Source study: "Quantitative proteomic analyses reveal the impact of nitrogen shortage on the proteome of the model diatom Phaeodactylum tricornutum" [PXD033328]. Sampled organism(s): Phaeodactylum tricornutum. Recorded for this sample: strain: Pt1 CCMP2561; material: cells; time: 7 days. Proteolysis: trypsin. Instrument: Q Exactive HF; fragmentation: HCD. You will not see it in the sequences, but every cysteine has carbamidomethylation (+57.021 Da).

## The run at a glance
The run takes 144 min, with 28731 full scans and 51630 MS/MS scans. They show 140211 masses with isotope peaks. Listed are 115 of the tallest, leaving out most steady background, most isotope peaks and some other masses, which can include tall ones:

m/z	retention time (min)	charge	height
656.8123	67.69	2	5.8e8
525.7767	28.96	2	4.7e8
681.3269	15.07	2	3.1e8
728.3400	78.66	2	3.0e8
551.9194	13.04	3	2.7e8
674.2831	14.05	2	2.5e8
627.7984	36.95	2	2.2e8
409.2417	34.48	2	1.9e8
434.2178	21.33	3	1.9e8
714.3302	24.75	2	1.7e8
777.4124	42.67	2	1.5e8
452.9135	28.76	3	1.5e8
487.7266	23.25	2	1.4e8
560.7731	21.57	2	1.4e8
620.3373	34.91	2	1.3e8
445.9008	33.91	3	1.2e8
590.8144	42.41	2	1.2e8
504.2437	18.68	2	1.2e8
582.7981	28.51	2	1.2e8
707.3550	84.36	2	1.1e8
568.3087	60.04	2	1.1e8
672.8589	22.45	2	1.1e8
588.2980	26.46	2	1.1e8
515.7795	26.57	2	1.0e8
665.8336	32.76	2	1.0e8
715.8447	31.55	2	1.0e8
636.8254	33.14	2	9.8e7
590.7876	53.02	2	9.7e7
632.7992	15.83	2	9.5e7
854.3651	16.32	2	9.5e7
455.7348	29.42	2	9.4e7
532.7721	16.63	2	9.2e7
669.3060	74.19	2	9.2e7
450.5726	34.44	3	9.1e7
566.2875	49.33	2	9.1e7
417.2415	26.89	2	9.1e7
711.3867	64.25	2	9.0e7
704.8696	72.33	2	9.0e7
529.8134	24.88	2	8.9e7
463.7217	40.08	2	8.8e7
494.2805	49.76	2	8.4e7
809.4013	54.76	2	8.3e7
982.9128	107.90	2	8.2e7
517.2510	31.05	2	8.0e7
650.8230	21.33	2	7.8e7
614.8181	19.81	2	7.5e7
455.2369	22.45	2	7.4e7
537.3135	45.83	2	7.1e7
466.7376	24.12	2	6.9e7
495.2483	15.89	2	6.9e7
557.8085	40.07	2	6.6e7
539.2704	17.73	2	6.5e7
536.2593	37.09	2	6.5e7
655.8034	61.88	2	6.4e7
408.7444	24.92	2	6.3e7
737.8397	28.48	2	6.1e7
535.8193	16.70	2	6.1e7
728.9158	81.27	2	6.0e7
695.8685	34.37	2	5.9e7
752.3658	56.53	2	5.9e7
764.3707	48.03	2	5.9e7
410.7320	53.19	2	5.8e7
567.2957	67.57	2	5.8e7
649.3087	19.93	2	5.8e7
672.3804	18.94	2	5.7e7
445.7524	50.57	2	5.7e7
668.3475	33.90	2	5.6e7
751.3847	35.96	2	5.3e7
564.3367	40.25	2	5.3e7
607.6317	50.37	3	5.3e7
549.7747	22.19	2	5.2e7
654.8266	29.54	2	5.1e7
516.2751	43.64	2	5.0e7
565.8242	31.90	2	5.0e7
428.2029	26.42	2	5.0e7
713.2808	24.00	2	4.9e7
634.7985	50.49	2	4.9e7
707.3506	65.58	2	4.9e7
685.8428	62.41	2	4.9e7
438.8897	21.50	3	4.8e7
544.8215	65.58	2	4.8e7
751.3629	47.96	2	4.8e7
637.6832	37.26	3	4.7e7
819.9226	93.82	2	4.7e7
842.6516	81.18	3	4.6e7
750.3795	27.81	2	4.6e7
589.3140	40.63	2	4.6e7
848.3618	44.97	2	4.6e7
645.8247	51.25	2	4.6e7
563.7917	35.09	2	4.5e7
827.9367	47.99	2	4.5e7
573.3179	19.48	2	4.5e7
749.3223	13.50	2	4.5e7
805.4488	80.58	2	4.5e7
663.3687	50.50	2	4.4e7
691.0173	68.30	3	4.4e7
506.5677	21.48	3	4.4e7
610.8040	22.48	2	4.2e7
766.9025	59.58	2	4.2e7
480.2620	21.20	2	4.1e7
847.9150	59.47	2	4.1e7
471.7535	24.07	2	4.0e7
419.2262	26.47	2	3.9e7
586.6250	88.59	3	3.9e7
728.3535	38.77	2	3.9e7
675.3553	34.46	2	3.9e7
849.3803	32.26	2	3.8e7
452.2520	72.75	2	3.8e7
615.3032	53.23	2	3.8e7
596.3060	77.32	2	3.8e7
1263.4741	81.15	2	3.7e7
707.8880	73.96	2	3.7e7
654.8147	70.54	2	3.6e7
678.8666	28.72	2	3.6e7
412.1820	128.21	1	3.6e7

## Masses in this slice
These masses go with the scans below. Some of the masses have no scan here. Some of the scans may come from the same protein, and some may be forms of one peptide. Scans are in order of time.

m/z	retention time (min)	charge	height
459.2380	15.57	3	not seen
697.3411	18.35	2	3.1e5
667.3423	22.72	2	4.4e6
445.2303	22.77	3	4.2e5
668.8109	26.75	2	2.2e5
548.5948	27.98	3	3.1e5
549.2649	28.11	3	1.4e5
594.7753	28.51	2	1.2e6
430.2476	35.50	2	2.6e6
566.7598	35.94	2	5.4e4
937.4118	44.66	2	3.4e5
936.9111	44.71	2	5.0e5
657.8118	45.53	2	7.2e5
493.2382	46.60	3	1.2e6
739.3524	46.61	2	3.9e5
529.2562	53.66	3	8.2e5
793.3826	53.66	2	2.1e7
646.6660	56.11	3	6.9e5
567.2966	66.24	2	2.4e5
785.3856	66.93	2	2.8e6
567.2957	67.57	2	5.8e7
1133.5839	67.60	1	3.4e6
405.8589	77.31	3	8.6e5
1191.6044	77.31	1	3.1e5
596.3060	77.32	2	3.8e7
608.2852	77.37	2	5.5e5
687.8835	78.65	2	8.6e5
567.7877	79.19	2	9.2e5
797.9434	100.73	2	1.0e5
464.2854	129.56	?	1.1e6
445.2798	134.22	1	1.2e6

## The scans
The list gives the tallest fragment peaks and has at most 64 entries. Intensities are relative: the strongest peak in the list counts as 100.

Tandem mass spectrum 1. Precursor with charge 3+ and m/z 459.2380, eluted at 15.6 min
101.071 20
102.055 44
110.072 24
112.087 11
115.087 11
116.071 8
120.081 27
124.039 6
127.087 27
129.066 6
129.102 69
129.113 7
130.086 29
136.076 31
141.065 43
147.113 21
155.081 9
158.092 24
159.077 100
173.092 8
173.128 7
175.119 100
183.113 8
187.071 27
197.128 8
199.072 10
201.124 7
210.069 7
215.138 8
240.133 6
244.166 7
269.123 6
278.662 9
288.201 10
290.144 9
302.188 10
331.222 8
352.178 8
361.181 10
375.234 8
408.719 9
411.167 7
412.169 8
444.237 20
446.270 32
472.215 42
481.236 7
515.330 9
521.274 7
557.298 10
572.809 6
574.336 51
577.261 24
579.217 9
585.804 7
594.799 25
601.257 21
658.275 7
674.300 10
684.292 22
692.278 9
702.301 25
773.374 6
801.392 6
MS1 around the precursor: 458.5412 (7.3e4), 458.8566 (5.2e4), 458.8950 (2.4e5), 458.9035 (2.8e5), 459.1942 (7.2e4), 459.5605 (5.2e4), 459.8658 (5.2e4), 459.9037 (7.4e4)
Best candidate: RAEDETVQASIR selected as M+1 (99%)
Ions assigned: 175.119: y(1), 288.201: y(2), 375.234: y(3), 446.270: y(4), 574.336: y(5), 472.215: b(4), 601.257: b(5), 702.301: b(6), 158.092: y(1)-NH3, 557.298: y(5)-NH3, 278.662: y(5)-H2O²⁺, 684.292: b(6)-H2O, 129.113: a(1), 101.071: imm Q, 102.055: imm E, 112.087: imm R-NH3

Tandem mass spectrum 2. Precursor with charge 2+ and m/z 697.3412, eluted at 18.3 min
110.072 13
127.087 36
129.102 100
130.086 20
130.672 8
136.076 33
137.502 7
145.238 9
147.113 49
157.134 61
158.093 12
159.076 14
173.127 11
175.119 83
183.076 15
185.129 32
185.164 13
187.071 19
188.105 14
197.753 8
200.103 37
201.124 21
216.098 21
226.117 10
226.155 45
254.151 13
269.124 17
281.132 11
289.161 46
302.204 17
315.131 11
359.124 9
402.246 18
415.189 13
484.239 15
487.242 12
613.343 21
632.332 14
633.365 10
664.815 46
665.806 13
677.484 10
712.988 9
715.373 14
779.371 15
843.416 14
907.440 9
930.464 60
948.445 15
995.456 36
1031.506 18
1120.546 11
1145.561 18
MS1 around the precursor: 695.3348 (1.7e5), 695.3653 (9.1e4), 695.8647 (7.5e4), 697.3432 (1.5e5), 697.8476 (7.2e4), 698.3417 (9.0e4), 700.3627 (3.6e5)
Best candidate: ALNTSQM(ox)TELGGR (99%)
Ions assigned: 175.119: y(1), 289.161: y(3), 402.246: y(4), 632.332: y(6), 779.371: y(7), 907.440: y(8), 185.129: b(2), 158.093: y(1)-NH3, 715.373: y(7)-CH4SO, 930.464: y(9)-CH4SO, 1031.506: y(10)-CH4SO, 1145.561: y(11)-CH4SO, 157.134: a(2)

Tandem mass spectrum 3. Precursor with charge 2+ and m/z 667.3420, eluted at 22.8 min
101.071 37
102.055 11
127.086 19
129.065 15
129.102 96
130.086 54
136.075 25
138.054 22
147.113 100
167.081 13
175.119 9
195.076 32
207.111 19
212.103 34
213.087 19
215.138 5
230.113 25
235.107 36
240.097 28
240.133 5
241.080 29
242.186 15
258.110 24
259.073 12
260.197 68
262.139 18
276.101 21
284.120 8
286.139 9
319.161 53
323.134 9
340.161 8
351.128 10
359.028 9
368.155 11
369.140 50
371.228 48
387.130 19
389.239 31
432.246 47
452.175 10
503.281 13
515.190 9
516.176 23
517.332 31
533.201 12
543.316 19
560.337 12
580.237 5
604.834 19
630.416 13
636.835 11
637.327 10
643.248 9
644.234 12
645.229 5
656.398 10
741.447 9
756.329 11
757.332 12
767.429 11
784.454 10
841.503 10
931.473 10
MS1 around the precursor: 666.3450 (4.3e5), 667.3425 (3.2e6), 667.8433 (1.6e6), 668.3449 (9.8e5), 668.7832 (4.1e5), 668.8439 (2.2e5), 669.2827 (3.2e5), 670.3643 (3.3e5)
Best candidate: QEQM(ox)QLK(carb)ELK (90%)
Ions assigned: 147.113: y(1), 260.197: y(2), 389.239: y(3), 560.337: y(4), 258.110: b(2), 533.201: b(4), 129.102: y(1)-H2O, 130.086: y(1)-NH3, 242.186: y(2)-H2O, 371.228: y(3)-H2O, 543.316: y(4)-NH3, 656.398: y(5)-NH3, 784.454: y(6)-NH3, 240.097: b(2)-H2O, 241.080: b(2)-NH3, 368.155: b(3)-H2O, 369.140: b(3)-NH3, 515.190: b(4)-H2O, 516.176: b(4)-NH3, 643.248: b(5)-H2O, 644.234: b(5)-NH3, 756.329: b(6)-H2O, 101.071: a(1), 230.113: a(2), 276.101: int(QM(ox)), 102.055: imm E

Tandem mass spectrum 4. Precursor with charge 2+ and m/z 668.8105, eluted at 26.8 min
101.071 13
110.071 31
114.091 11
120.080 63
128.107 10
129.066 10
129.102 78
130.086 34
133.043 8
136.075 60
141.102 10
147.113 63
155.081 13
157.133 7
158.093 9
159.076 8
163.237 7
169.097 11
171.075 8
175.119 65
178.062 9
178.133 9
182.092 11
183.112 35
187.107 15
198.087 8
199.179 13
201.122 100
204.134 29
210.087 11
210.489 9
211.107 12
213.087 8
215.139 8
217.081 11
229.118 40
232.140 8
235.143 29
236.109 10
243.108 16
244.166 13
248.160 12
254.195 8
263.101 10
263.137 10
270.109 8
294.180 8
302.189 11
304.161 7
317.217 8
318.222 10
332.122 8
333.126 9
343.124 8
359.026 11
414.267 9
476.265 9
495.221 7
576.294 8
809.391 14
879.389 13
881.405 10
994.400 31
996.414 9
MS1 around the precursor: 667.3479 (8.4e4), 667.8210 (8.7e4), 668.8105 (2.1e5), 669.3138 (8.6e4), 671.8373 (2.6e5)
Best candidate: EVLDCQDDLTK selected as M+1 (99%)
Ions assigned: 147.113: y(1), 248.160: y(2), 476.265: y(4), 879.389: y(7), 994.400: y(8), 229.118: b(2), 129.102: y(1)-H2O, 130.086: y(1)-NH3, 211.107: b(2)-H2O, 201.122: a(2), 101.071: imm Q, 133.043: imm C(cam)

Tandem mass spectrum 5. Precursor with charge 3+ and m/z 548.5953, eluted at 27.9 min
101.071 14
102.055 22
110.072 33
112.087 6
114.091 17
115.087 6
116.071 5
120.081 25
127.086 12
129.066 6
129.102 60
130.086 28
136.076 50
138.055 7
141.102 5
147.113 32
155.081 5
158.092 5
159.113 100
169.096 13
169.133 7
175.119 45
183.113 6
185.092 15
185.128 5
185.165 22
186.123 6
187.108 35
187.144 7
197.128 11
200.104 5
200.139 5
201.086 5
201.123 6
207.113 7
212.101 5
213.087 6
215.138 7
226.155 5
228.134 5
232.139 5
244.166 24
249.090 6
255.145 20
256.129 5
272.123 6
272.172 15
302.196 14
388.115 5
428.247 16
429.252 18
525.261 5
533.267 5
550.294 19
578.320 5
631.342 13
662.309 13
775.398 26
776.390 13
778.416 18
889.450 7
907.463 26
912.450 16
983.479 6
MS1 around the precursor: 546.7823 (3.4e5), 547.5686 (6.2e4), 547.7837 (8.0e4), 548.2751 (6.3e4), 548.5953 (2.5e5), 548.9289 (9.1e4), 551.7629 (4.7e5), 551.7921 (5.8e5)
Best candidate: M(ox)EAEAIAHLETQER (90%)
Ions assigned: 175.119: y(1), 533.267: y(4), 662.309: y(5), 775.398: y(6), 912.450: y(7), 983.479: y(8), 158.092: y(1)-NH3, 213.087: b(2)-CH4SO, 249.090: a(2), 101.071: imm Q, 102.055: imm E, 110.072: imm H, 112.087: imm R-NH3

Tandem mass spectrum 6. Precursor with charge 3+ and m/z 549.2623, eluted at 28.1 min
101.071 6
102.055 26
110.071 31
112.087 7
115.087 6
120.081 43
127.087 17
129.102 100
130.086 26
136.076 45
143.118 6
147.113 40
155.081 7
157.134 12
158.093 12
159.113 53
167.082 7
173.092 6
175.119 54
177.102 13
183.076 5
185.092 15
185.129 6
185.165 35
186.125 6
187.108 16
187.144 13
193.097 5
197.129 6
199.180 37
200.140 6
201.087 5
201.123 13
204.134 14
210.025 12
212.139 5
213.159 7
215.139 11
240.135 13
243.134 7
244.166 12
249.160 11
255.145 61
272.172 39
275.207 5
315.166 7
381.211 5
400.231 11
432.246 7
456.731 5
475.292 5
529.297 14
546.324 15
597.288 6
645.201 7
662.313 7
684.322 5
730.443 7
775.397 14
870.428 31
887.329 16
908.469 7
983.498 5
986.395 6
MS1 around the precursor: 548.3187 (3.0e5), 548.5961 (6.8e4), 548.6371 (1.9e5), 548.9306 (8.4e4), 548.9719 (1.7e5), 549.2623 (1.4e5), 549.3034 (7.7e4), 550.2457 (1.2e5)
Best candidate: M(ox)EAEAIAHLETQER selected as M+2 (65%)
Ions assigned: 175.119: y(1), 662.313: y(5), 775.397: y(6), 456.731: y(7)²⁺, 983.498: y(8), 158.093: y(1)-NH3, 597.288: b(6)-CH4SO, 101.071: imm Q, 102.055: imm E, 110.071: imm H, 112.087: imm R-NH3

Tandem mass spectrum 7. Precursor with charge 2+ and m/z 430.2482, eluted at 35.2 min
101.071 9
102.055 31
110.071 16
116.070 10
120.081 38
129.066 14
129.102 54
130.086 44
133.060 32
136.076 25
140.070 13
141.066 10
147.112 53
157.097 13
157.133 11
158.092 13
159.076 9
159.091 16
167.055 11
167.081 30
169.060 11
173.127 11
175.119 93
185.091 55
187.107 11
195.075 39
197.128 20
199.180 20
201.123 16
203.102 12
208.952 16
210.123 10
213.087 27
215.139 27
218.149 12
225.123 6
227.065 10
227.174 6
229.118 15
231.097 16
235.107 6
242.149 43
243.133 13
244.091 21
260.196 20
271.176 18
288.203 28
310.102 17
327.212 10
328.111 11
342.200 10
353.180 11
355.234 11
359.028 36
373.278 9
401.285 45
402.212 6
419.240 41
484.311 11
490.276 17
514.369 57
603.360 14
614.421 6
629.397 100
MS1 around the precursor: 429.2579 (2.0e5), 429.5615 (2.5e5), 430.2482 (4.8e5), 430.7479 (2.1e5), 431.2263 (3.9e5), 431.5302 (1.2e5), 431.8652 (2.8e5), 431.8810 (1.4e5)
Best candidate: ETVELLR (35%)
Ions assigned: 175.119: y(1), 288.203: y(2), 401.285: y(3), 629.397: y(5), 231.097: b(2), 158.092: y(1)-NH3, 271.176: y(2)-NH3, 213.087: b(2)-H2O, 102.055: a(1), 203.102: a(2), 342.200: int(VEL)

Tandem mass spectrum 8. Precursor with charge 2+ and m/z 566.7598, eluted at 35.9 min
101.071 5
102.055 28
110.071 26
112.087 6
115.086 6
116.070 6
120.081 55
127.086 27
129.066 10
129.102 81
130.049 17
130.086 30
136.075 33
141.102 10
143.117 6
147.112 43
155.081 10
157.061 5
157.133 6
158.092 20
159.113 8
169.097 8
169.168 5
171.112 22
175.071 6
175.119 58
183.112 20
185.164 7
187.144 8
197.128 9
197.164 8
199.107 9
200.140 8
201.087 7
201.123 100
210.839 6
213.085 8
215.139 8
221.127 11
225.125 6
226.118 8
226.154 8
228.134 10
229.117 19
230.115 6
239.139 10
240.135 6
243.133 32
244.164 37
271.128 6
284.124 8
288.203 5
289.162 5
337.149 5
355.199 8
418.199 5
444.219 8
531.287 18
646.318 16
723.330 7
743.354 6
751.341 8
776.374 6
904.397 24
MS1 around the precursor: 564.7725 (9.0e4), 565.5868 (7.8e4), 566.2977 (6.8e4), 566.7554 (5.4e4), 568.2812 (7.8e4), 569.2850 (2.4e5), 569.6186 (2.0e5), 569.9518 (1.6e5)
Best candidate: DIEEDLENR (99%)
Ions assigned: 175.119: y(1), 289.162: y(2), 418.199: y(3), 531.287: y(4), 646.318: y(5), 904.397: y(7), 229.117: b(2), 158.092: y(1)-NH3, 201.123: a(2), 102.055: imm E, 112.087: imm R-NH3

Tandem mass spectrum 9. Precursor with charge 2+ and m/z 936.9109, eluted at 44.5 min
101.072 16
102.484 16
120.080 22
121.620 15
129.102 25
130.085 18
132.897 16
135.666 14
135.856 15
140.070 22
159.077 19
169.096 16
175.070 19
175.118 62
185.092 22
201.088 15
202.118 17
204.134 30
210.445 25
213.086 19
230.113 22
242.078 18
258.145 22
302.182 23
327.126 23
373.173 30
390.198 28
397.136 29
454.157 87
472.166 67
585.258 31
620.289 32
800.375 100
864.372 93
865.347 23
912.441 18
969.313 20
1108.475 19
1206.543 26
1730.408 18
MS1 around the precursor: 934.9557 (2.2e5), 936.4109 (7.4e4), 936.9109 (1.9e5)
Best candidate: QTDSGLVFCPM(ox)TEGEGK selected as M+1 (90%)
Ions assigned: 204.134: y(2), 390.198: y(4), 620.289: y(6), 864.372: y(8), 230.113: b(2), 129.102: y(1)-H2O, 130.085: y(1)-NH3, 373.173: y(4)-NH3, 800.375: y(8)-CH4SO, 1206.543: y(11)-CH4SO, 213.086: b(2)-NH3, 327.126: b(3)-H2O, 472.166: b(5)-NH3, 101.072: a(1), 202.118: a(2), 258.145: int(SGL), 120.080: imm F

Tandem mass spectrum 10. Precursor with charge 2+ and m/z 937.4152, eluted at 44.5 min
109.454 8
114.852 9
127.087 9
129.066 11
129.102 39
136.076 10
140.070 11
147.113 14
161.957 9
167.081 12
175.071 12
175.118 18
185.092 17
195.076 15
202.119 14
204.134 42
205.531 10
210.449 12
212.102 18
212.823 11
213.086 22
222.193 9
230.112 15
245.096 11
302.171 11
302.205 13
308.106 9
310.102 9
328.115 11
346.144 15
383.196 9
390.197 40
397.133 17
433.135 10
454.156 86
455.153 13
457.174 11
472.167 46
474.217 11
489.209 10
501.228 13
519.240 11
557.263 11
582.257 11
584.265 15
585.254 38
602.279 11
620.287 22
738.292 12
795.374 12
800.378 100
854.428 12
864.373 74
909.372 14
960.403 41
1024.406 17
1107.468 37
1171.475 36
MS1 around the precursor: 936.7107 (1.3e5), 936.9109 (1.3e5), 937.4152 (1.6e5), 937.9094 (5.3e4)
Best candidate: QTDSGLVFCPM(ox)TEGEGK selected as M+2 (99%)
Ions assigned: 147.113: y(1), 204.134: y(2), 390.197: y(4), 519.240: y(5), 620.287: y(6), 864.373: y(8), 1024.406: y(9), 1171.475: y(10), 230.112: b(2), 602.279: b(6), 129.102: y(1)-H2O, 501.228: y(5)-H2O, 800.378: y(8)-CH4SO, 960.403: y(9)-CH4SO, 212.102: b(2)-H2O, 213.086: b(2)-NH3, 328.115: b(3)-NH3, 472.167: b(5)-NH3, 584.265: b(6)-H2O, 585.254: b(6)-NH3, 202.119: a(2), 346.144: int(PM(ox)T)

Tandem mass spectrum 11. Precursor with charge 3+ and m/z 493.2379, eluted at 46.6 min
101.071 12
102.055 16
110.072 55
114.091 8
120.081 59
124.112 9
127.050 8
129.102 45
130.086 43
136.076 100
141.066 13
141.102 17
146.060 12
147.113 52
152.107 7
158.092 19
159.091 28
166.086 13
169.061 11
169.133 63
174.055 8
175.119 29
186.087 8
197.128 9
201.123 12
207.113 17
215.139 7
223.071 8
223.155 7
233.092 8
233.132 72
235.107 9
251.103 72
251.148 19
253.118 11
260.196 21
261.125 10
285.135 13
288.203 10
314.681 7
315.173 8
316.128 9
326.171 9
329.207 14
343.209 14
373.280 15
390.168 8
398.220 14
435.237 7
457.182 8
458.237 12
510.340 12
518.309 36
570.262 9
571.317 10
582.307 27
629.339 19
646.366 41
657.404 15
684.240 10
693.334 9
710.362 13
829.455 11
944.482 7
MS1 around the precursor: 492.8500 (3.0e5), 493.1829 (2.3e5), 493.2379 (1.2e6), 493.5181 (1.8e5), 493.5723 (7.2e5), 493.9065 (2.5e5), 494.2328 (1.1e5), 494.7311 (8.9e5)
Best candidate: M(ox)IEGSDGDFHLLK (99%)
Ions assigned: 147.113: y(1), 260.196: y(2), 373.280: y(3), 510.340: y(4), 657.404: y(5), 329.207: y(5)²⁺, 829.455: y(7), 944.482: y(8), 261.125: b(2), 390.168: b(3), 129.102: y(1)-H2O, 130.086: y(1)-NH3, 197.128: b(2)-CH4SO, 326.171: b(3)-CH4SO, 233.132: a(2), 398.220: int(FHL), 457.182: int(GDFH), 102.055: imm E, 110.072: imm H, 120.081: imm F

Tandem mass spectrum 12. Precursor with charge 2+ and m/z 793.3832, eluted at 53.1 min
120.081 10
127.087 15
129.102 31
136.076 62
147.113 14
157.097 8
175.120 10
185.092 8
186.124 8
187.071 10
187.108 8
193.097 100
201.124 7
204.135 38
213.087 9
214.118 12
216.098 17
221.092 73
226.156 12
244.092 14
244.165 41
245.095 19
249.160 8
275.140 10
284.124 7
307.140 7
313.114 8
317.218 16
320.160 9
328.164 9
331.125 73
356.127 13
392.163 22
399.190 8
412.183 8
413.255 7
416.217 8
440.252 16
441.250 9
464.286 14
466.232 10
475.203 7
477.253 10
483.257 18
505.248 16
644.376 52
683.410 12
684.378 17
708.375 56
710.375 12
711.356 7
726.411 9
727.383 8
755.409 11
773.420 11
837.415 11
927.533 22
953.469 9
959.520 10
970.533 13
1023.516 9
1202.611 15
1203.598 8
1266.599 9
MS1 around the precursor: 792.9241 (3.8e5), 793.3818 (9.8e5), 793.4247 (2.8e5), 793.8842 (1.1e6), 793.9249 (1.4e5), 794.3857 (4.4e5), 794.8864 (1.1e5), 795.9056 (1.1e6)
Best candidate: GYVGGESVEPM(ox)FIGK (99%)
Ions assigned: 147.113: y(1), 204.135: y(2), 317.218: y(3), 464.286: y(4), 708.375: y(6), 837.415: y(7), 1023.516: y(9), 1266.599: y(12), 221.092: b(2), 320.160: b(3), 129.102: y(1)-H2O, 186.124: y(2)-H2O, 187.108: y(2)-NH3, 644.376: y(6)-CH4SO, 773.420: y(7)-CH4SO, 959.520: y(9)-CH4SO, 1202.611: y(12)-CH4SO, 193.097: a(2), 214.118: int(VGG), 244.092: int(GGE), 331.125: int(GGES), 392.163: int(PM(ox)F), 505.248: int(PM(ox)FI), 120.081: imm F, 136.076: imm Y

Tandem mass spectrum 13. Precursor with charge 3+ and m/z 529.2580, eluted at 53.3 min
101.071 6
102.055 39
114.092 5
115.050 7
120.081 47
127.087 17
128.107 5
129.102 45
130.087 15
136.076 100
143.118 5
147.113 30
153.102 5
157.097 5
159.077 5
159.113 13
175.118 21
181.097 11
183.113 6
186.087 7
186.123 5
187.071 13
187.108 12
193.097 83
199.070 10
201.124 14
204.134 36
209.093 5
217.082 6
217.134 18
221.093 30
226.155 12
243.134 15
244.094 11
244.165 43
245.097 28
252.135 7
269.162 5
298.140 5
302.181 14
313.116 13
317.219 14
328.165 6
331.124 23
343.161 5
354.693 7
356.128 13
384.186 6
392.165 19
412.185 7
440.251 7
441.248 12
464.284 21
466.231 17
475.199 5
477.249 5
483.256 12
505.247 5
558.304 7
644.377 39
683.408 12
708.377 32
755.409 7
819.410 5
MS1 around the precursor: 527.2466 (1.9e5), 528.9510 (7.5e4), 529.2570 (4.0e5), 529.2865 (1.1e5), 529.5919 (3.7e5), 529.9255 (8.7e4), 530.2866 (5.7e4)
The same neutral mass as scan 12, in a different charge state and at about the same time. The peaks in common include that scan's b(2), y(1), y(2), y(3), y(4) and y(6).
Best candidate: GYVGGESVEPM(ox)FIGK (90%)
Ions assigned: 147.113: y(1), 204.134: y(2), 317.219: y(3), 159.113: y(3)²⁺, 464.284: y(4), 708.377: y(6), 354.693: y(6)²⁺, 221.093: b(2), 129.102: y(1)-H2O, 130.087: y(1)-NH3, 186.123: y(2)-H2O, 187.108: y(2)-NH3, 644.377: y(6)-CH4SO, 819.410: y(7)-H2O, 193.097: a(2), 115.050: int(GG), 157.097: int(VG), 159.077: int(GE-CO), 187.071: int(GE), 199.070: int(ES-H2O), 217.082: int(ES), 244.094: int(GGE), 245.097: int(PM(ox)), 331.124: int(GGES), 343.161: int(VGGE), 392.165: int(PM(ox)F), 505.247: int(PM(ox)FI), 102.055: imm E, 120.081: imm F, 136.076: imm Y

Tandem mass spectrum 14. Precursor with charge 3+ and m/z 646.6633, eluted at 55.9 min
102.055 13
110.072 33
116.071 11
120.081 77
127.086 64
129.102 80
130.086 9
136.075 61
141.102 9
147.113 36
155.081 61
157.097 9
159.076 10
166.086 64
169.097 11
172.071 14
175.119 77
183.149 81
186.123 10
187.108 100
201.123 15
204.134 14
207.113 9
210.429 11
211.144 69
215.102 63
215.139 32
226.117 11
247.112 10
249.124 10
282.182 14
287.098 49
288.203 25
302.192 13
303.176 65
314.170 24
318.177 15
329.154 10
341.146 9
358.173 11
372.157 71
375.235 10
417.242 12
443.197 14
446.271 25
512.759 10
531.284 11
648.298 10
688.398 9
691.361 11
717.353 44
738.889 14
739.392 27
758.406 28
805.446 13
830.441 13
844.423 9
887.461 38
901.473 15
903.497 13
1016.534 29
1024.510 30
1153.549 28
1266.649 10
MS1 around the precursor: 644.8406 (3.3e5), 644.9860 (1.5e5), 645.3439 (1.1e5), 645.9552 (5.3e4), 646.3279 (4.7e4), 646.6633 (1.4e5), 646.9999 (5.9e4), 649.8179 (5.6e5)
Best candidate: DVVM(ox)PLIEHENVELQR selected as M+1 (99%)
Ions assigned: 175.119: y(1), 303.176: y(2), 758.406: y(6), 887.461: y(7), 1024.510: y(8), 512.759: y(8)²⁺, 1153.549: y(9), 1266.649: y(10), 738.889: y(12)²⁺, 215.102: b(2), 314.170: b(3), 443.197: b(4)-H2O, 187.108: a(2), 102.055: imm E, 110.072: imm H, 739.392: y(12)²⁺ isotope

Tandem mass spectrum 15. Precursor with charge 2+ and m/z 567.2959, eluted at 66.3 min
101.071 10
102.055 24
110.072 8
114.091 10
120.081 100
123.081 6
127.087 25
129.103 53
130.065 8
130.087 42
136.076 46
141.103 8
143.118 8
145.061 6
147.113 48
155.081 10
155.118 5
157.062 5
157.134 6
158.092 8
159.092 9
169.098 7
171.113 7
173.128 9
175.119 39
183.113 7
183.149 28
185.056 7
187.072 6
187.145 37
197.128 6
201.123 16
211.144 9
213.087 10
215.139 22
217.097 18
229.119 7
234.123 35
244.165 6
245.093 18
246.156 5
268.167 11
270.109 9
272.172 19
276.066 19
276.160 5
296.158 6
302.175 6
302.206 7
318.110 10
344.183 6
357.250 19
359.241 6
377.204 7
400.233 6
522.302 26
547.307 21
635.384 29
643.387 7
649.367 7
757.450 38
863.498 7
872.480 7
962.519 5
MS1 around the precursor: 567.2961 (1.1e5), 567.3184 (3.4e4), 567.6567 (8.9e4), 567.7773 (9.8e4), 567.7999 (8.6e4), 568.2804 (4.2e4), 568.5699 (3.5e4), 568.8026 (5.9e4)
Best candidate: NFDPLGLTEK (99%)
Ions assigned: 147.113: y(1), 276.160: y(2), 377.204: y(3), 547.307: y(5), 757.450: y(7), 872.480: y(8), 129.103: y(1)-H2O, 130.087: y(1)-NH3, 245.093: b(2)-NH3, 234.123: a(2), 268.167: int(PLG), 344.183: int(LTE), 102.055: imm E, 120.081: imm F

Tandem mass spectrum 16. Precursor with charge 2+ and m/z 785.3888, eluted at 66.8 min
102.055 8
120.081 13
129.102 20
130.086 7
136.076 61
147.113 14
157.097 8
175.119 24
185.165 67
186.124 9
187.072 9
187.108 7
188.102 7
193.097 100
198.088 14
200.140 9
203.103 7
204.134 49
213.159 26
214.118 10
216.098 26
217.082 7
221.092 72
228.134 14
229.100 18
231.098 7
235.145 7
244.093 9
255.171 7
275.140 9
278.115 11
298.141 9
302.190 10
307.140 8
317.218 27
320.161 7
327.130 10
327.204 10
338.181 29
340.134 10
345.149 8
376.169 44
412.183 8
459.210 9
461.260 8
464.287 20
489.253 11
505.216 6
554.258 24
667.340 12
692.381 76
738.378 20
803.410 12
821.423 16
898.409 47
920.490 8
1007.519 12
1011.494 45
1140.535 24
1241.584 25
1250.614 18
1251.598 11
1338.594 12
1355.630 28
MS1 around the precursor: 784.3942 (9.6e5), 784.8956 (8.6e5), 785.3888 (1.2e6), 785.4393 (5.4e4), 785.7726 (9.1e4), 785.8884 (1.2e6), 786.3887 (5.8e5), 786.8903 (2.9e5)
Relative to scan 12, the neutral mass is about 15.99 Da lighter. Shared peaks include that scan's b(2), b(3), y(1), y(2), y(3) and y(4). Shifted by that mass: that scan's y(6) to 692.381, y(7) to 821.423, y(9) to 1007.519, y(12) to 1250.614.
Best candidate: GYVGGESVEPMFIGK (90%)
Ions assigned: 147.113: y(1), 204.134: y(2), 317.218: y(3), 464.287: y(4), 692.381: y(6), 821.423: y(7), 920.490: y(8), 1007.519: y(9), 1250.614: y(12), 221.092: b(2), 320.161: b(3), 129.102: y(1)-H2O, 130.086: y(1)-NH3, 186.124: y(2)-H2O, 187.108: y(2)-NH3, 803.410: y(7)-H2O, 193.097: a(2), 157.097: int(VG), 187.072: int(GE), 214.118: int(VGG), 217.082: int(ES), 229.100: int(PM), 244.093: int(GGE), 376.169: int(PMF), 489.253: int(PMFI), 102.055: imm E, 120.081: imm F, 136.076: imm Y

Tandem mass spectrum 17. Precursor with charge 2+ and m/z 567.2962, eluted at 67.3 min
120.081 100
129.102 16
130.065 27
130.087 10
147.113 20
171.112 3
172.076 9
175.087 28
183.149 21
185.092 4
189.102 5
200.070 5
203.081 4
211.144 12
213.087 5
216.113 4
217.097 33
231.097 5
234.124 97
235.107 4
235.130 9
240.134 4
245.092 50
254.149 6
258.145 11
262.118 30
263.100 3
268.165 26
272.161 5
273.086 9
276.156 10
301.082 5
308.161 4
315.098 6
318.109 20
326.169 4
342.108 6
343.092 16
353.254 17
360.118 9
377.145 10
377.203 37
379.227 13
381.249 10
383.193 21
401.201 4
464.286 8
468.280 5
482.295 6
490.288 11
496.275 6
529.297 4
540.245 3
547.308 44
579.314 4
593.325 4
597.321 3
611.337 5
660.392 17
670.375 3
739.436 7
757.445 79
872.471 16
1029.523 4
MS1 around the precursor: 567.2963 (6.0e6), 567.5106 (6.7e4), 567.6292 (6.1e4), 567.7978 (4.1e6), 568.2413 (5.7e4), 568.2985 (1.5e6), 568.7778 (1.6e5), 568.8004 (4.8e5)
The same precursor as scan 15. The peaks in common include scan 15's y(1), y(2), y(3), y(5), y(7) and y(8).
Best candidate: NFDPLGLTEK (99%)
Ions assigned: 147.113: y(1), 276.156: y(2), 377.203: y(3), 490.288: y(4), 547.308: y(5), 660.392: y(6), 757.445: y(7), 379.227: y(7)²⁺, 872.471: y(8), 262.118: b(2), 377.145: b(3), 129.102: y(1)-H2O, 130.087: y(1)-NH3, 258.145: y(2)-H2O, 529.297: y(5)-H2O, 739.436: y(7)-H2O, 245.092: b(2)-NH3, 360.118: b(3)-NH3, 234.124: a(2), 171.112: int(LG), 183.149: int(PL-CO), 185.092: int(DP-CO), 211.144: int(PL), 213.087: int(DP), 231.097: int(TE), 254.149: int(GLT-H2O), 268.165: int(PLG), 272.161: int(GLT), 326.169: int(DPL), 381.249: int(PLGL), 383.193: int(DPLG), 401.201: int(GLTE), 482.295: int(PLGLT), 611.337: int(PLGLTE), 120.081: imm F, 235.130: a(2) isotope

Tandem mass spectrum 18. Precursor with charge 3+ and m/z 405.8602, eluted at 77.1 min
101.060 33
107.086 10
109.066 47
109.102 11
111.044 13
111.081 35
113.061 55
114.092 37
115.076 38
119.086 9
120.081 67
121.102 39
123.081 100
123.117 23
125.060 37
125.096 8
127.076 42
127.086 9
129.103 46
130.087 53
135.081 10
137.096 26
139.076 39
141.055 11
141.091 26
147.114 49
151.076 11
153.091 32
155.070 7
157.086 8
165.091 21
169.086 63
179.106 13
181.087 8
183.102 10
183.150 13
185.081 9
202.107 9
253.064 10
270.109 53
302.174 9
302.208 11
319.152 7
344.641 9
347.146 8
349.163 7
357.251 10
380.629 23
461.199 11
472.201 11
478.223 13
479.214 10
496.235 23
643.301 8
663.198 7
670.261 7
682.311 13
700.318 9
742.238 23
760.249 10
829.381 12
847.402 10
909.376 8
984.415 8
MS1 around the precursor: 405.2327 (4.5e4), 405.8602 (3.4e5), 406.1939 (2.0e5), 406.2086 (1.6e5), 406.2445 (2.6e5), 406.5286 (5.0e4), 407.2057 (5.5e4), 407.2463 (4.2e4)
Best candidate: VPGDFGFDPLK and an aluminium ion in place of three protons (+23.958 Da), position not fixed by the fragments (90%)
Ions assigned: 147.114: y(1), 357.251: y(3), 496.235: y(4), 643.301: y(5), 700.318: y(6), 847.402: y(7), 129.103: y(1)-H2O, 130.087: y(1)-NH3, 478.223: y(4)-H2O, 479.214: y(4)-NH3, 682.311: y(6)-H2O, 829.381: y(7)-H2O, 120.081: imm F

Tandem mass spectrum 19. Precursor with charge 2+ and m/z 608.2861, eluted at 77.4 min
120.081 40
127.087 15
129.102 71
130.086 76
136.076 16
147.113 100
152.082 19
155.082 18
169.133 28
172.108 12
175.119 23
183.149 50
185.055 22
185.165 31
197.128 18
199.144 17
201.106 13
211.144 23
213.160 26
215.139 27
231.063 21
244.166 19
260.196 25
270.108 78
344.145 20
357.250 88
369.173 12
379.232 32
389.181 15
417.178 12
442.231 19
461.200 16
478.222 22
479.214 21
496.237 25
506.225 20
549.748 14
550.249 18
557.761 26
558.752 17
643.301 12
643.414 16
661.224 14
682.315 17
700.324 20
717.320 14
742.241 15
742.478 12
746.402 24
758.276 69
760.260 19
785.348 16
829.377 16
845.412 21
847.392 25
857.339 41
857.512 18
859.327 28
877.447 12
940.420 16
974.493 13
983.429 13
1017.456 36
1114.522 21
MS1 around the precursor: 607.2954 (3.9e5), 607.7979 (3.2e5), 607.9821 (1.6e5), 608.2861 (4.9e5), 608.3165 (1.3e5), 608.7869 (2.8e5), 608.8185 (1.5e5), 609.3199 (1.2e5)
Same neutral mass as scan 18, at another charge and at about the same time. Shared peaks include that scan's y(1), y(3), y(4), y(5), y(6) and y(7).
Best candidate: VPGDFGFDPLK, carrying an aluminium ion in place of three protons (+23.958 Da) at an undetermined site (90%)
Ions assigned: 147.113: y(1), 260.196: y(2), 357.250: y(3), 496.237: y(4), 643.301: y(5), 700.324: y(6), 847.392: y(7), 558.752: y(10)²⁺, 197.128: b(2), 369.173: b(4), 859.327: b(8), 129.102: y(1)-H2O, 130.086: y(1)-NH3, 478.222: y(4)-H2O, 479.214: y(4)-NH3, 682.315: y(6)-H2O, 829.377: y(7)-H2O, 549.748: y(10)-H2O²⁺, 169.133: a(2), 270.108: int(PGD), 417.178: int(PGDF), 120.081: imm F, 550.249: y(10)-H2O²⁺ isotope

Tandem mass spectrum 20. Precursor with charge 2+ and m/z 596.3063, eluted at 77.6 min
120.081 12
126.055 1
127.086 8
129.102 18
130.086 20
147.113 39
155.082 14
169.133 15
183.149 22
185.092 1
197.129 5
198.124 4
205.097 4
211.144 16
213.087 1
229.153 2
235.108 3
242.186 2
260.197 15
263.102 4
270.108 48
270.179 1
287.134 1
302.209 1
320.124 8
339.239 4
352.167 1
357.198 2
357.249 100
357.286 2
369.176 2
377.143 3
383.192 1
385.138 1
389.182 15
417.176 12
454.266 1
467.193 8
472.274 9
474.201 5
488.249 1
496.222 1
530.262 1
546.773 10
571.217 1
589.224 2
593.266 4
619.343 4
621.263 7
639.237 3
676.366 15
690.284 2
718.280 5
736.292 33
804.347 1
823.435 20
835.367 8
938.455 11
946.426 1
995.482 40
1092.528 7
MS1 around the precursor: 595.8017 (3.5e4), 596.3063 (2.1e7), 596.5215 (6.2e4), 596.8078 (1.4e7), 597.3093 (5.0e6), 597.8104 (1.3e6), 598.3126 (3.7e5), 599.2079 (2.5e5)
Compared with scan 19, the neutral mass is about 23.96 Da lighter. The peaks in common include that scan's b(2), b(4), y(1), y(2) and y(3). Moved by the same mass: scan 19's b(8) to 835.367, y(4) to 472.274, y(5) to 619.343, y(6) to 676.366, y(7) to 823.435.
Best candidate: VPGDFGFDPLK (99%)
Ions assigned: 147.113: y(1), 260.197: y(2), 357.249: y(3), 472.274: y(4), 619.343: y(5), 676.366: y(6), 823.435: y(7), 938.455: y(8), 995.482: y(9), 1092.528: y(10), 546.773: y(10)²⁺, 197.129: b(2), 369.176: b(4), 835.367: b(8), 129.102: y(1)-H2O, 130.086: y(1)-NH3, 242.186: y(2)-H2O, 339.239: y(3)-H2O, 454.266: y(4)-H2O, 169.133: a(2), 127.086: int(PG-CO), 155.082: int(PG), 183.149: int(PL-CO), 185.092: int(DP-CO), 205.097: int(FG), 211.144: int(PL), 213.087: int(DP), 235.108: int(DF-CO), 263.102: int(DF), 270.108: int(PGD), 320.124: int(GDF), 352.167: int(FGF), 377.143: int(GDFG), 417.176: int(PGDF), 467.193: int(DFGF), 474.201: int(PGDFG), 621.263: int(PGDFGF), 120.081: imm F

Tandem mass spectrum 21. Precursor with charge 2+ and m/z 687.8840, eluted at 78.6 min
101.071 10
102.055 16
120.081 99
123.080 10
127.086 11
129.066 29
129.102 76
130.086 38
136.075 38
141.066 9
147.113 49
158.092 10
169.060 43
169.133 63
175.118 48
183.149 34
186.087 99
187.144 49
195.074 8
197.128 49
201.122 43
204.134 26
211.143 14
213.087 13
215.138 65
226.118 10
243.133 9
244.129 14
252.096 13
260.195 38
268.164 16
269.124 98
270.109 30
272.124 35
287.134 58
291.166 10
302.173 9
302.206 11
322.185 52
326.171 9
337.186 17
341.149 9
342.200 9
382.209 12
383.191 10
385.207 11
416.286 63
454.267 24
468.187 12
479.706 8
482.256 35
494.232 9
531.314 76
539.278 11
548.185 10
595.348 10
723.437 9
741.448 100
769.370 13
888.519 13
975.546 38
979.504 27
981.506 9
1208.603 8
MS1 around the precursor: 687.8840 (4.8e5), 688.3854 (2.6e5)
Best candidate: GQTISFPLN(deam)GVIK (99%)
Ions assigned: 147.113: y(1), 260.195: y(2), 416.286: y(4), 531.314: y(5), 741.448: y(7), 888.519: y(8), 975.546: y(9), 595.348: y(11)²⁺, 186.087: b(2), 287.134: b(3), 129.102: y(1)-H2O, 130.086: y(1)-NH3, 169.060: b(2)-NH3, 269.124: b(3)-H2O, 270.109: b(3)-NH3, 382.209: b(4)-H2O, 383.191: b(4)-NH3, 158.092: a(2), 183.149: int(PL-CO), 187.144: int(TI-CO), 197.128: int(TI-H2O), 201.122: int(IS), 211.143: int(PL), 215.138: int(TI), 272.124: int(N(deam)GV), 302.173: int(TIS), 326.171: int(PLN(deam)), 385.207: int(LN(deam)GV), 482.256: int(PLN(deam)GV), 101.071: imm Q, 120.081: imm F

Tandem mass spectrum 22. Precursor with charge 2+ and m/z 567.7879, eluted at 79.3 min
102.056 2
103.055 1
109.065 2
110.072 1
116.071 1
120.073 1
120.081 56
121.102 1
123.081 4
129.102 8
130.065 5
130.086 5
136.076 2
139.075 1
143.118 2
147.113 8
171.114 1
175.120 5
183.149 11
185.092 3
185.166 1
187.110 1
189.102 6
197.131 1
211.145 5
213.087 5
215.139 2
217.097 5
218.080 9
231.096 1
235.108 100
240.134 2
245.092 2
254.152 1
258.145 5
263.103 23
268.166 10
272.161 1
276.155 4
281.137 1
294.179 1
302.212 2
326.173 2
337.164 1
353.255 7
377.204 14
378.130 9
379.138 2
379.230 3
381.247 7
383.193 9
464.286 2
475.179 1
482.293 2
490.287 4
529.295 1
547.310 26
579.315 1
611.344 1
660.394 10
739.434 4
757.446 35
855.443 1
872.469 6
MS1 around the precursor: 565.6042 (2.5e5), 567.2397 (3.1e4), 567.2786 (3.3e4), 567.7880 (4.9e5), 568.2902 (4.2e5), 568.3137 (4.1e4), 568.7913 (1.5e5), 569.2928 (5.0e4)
Against scan 17, this peptide measures about 0.98 Da heavier. Recurring here: that scan's y(2), y(3), y(4), y(5), y(6), y(7), y(7)²⁺ and y(8). Moved by the same mass: that scan's b(2) to 263.103, b(3) to 378.130.
Best candidate: N(deam)FDPLGLTEK (99%)
Ions assigned: 147.113: y(1), 276.155: y(2), 377.204: y(3), 490.287: y(4), 547.310: y(5), 660.394: y(6), 757.446: y(7), 379.230: y(7)²⁺, 872.469: y(8), 263.103: b(2), 378.130: b(3), 475.179: b(4), 129.102: y(1)-H2O, 130.086: y(1)-NH3, 258.145: y(2)-H2O, 529.295: y(5)-H2O, 739.434: y(7)-H2O, 855.443: y(8)-NH3, 245.092: b(2)-H2O, 235.108: a(2), 143.118: int(LG-CO), 171.114: int(LG), 183.149: int(PL-CO), 185.092: int(DP-CO), 211.145: int(PL), 213.087: int(DP), 215.139: int(LT), 231.096: int(TE), 254.152: int(GLT-H2O), 268.166: int(PLG), 272.161: int(GLT), 326.173: int(DPL), 381.247: int(PLGL), 383.193: int(DPLG), 611.344: int(PLGLTE), 102.056: imm E, 120.081: imm F

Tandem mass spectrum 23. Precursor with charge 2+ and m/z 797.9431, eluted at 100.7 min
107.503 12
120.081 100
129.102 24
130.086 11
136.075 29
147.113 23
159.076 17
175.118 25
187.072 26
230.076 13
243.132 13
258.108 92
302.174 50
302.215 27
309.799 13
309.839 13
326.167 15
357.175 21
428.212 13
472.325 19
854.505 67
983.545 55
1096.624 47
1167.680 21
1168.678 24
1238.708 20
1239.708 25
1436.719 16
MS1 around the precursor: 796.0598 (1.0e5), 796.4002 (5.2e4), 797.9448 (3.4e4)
Best candidate: DAAVAAIEPVADILAR (99%)
Ions assigned: 175.118: y(1), 472.325: y(4), 854.505: y(8), 983.545: y(9), 1096.624: y(10), 1167.680: y(11), 1238.708: y(12), 187.072: b(2), 258.108: b(3), 357.175: b(4), 428.212: b(5), 159.076: a(2), 243.132: int(IE), 326.167: int(EPV), 1168.678: y(11) isotope, 1239.708: y(12) isotope

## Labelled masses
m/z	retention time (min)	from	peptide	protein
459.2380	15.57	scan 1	RAEDETVQASIR selected as M+1	Rhodanese domain-containing protein (B7G2P5)
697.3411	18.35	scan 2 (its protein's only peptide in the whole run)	ALNTSQM(ox)TELGGR	RPN9 (rests on one peptide)
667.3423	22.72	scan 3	QEQM(ox)QLK(carb)ELK	Lhcr13
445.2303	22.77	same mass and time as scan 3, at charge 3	QEQM(ox)QLK(carb)ELK	Lhcr13
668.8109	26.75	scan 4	EVLDCQDDLTK selected as M+1	Rhodanese domain-containing protein (B7G2P5)
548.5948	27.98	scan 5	M(ox)EAEAIAHLETQER	Rhodanese domain-containing protein (B7G2P5)
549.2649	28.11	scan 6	M(ox)EAEAIAHLETQER selected as M+2 (uncertain)	Rhodanese domain-containing protein (B7G2P5), if the peptide is right
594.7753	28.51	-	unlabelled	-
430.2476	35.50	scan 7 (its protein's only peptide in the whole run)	ETVELLR (only a guess)	NusB/RsmB/TIM44 domain-containing protein (A0A8J9RZF7), if the peptide is right (rests on one peptide)
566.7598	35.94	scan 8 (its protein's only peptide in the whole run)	DIEEDLENR	Spt4/RpoE2 zinc finger domain-containing protein (A0A8J9X4Y5) (rests on one peptide)
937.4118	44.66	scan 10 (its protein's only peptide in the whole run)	QTDSGLVFCPM(ox)TEGEGK selected as M+2	peptidylprolyl isomerase (A0A8J9S2L4) (rests on one peptide)
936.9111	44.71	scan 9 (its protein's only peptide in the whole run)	QTDSGLVFCPM(ox)TEGEGK selected as M+1	peptidylprolyl isomerase (A0A8J9S2L4) (rests on one peptide)
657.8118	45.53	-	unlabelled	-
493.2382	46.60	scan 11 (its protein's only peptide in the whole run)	M(ox)IEGSDGDFHLLK	ATPase V1 complex subunit H C-terminal domain-containing protein (A0A8J9SQ43) (rests on one peptide)
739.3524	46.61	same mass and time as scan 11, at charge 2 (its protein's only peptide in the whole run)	M(ox)IEGSDGDFHLLK	ATPase V1 complex subunit H C-terminal domain-containing protein (A0A8J9SQ43) (rests on one peptide)
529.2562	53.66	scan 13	GYVGGESVEPM(ox)FIGK	Lhcr13
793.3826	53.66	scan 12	GYVGGESVEPM(ox)FIGK	Lhcr13
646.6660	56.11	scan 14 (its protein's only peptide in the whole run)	DVVM(ox)PLIEHENVELQR selected as M+1	ATPase V1 complex subunit H C-terminal domain-containing protein (A0A8J9SQ43) (rests on one peptide)
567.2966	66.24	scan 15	NFDPLGLTEK	Lhcr13
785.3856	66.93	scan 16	GYVGGESVEPMFIGK	Lhcr13
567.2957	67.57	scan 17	NFDPLGLTEK	Lhcr13
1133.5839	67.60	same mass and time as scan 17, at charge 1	NFDPLGLTEK	Lhcr13
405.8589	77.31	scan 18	VPGDFGFDPLK with an aluminium ion in place of three protons (+23.958 Da) (unlocalised)	Lhcr13
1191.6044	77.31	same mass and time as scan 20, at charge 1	VPGDFGFDPLK	Lhcr13
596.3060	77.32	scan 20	VPGDFGFDPLK	Lhcr13
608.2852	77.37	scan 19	VPGDFGFDPLK with an aluminium ion in place of three protons (+23.958 Da); the site is not settled	Lhcr13
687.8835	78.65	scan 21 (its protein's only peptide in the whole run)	GQTISFPLN(deam)GVIK	peptidylprolyl isomerase (A0A8J9S2L4) (rests on one peptide)
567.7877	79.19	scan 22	N(deam)FDPLGLTEK	Lhcr13
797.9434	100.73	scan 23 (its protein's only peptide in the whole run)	DAAVAAIEPVADILAR	Glycerol-3-phosphate dehydrogenase (A0A8J9X3Q9) (rests on one peptide)
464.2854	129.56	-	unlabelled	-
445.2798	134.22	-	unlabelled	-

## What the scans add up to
- Scans 1, 4 and 5: 3 peptides of Rhodanese domain-containing protein (PHATRDRAFT_47159, B7G2P5). These scans cover residues 827-837, 1073-1084 and 1098-1111 of its 1633 residues. Scan 6 may belong here too.
- Scans 3, 12, 13, 15, 16, 17, 18, 19, 20 and 22: 4 peptides of Protein fucoxanthin chlorophyll a/c protein (Lhcr13, B7G502). These scans cover residues 39-53, 58-67, 152-162 and 171-180 of its 206 residues.
- Scans 9, 10 and 21: 2 peptides of peptidylprolyl isomerase (PTTT1_LOCUS11318, A0A8J9S2L4). These scans cover residues 5-21 and 50-62 of its 112 residues.
- Scans 11 and 14: 2 peptides of ATPase V1 complex subunit H C-terminal domain-containing protein (PTTT1_LOCUS31193, A0A8J9SQ43). These scans cover residues 33-45 and 87-102 of its 120 residues.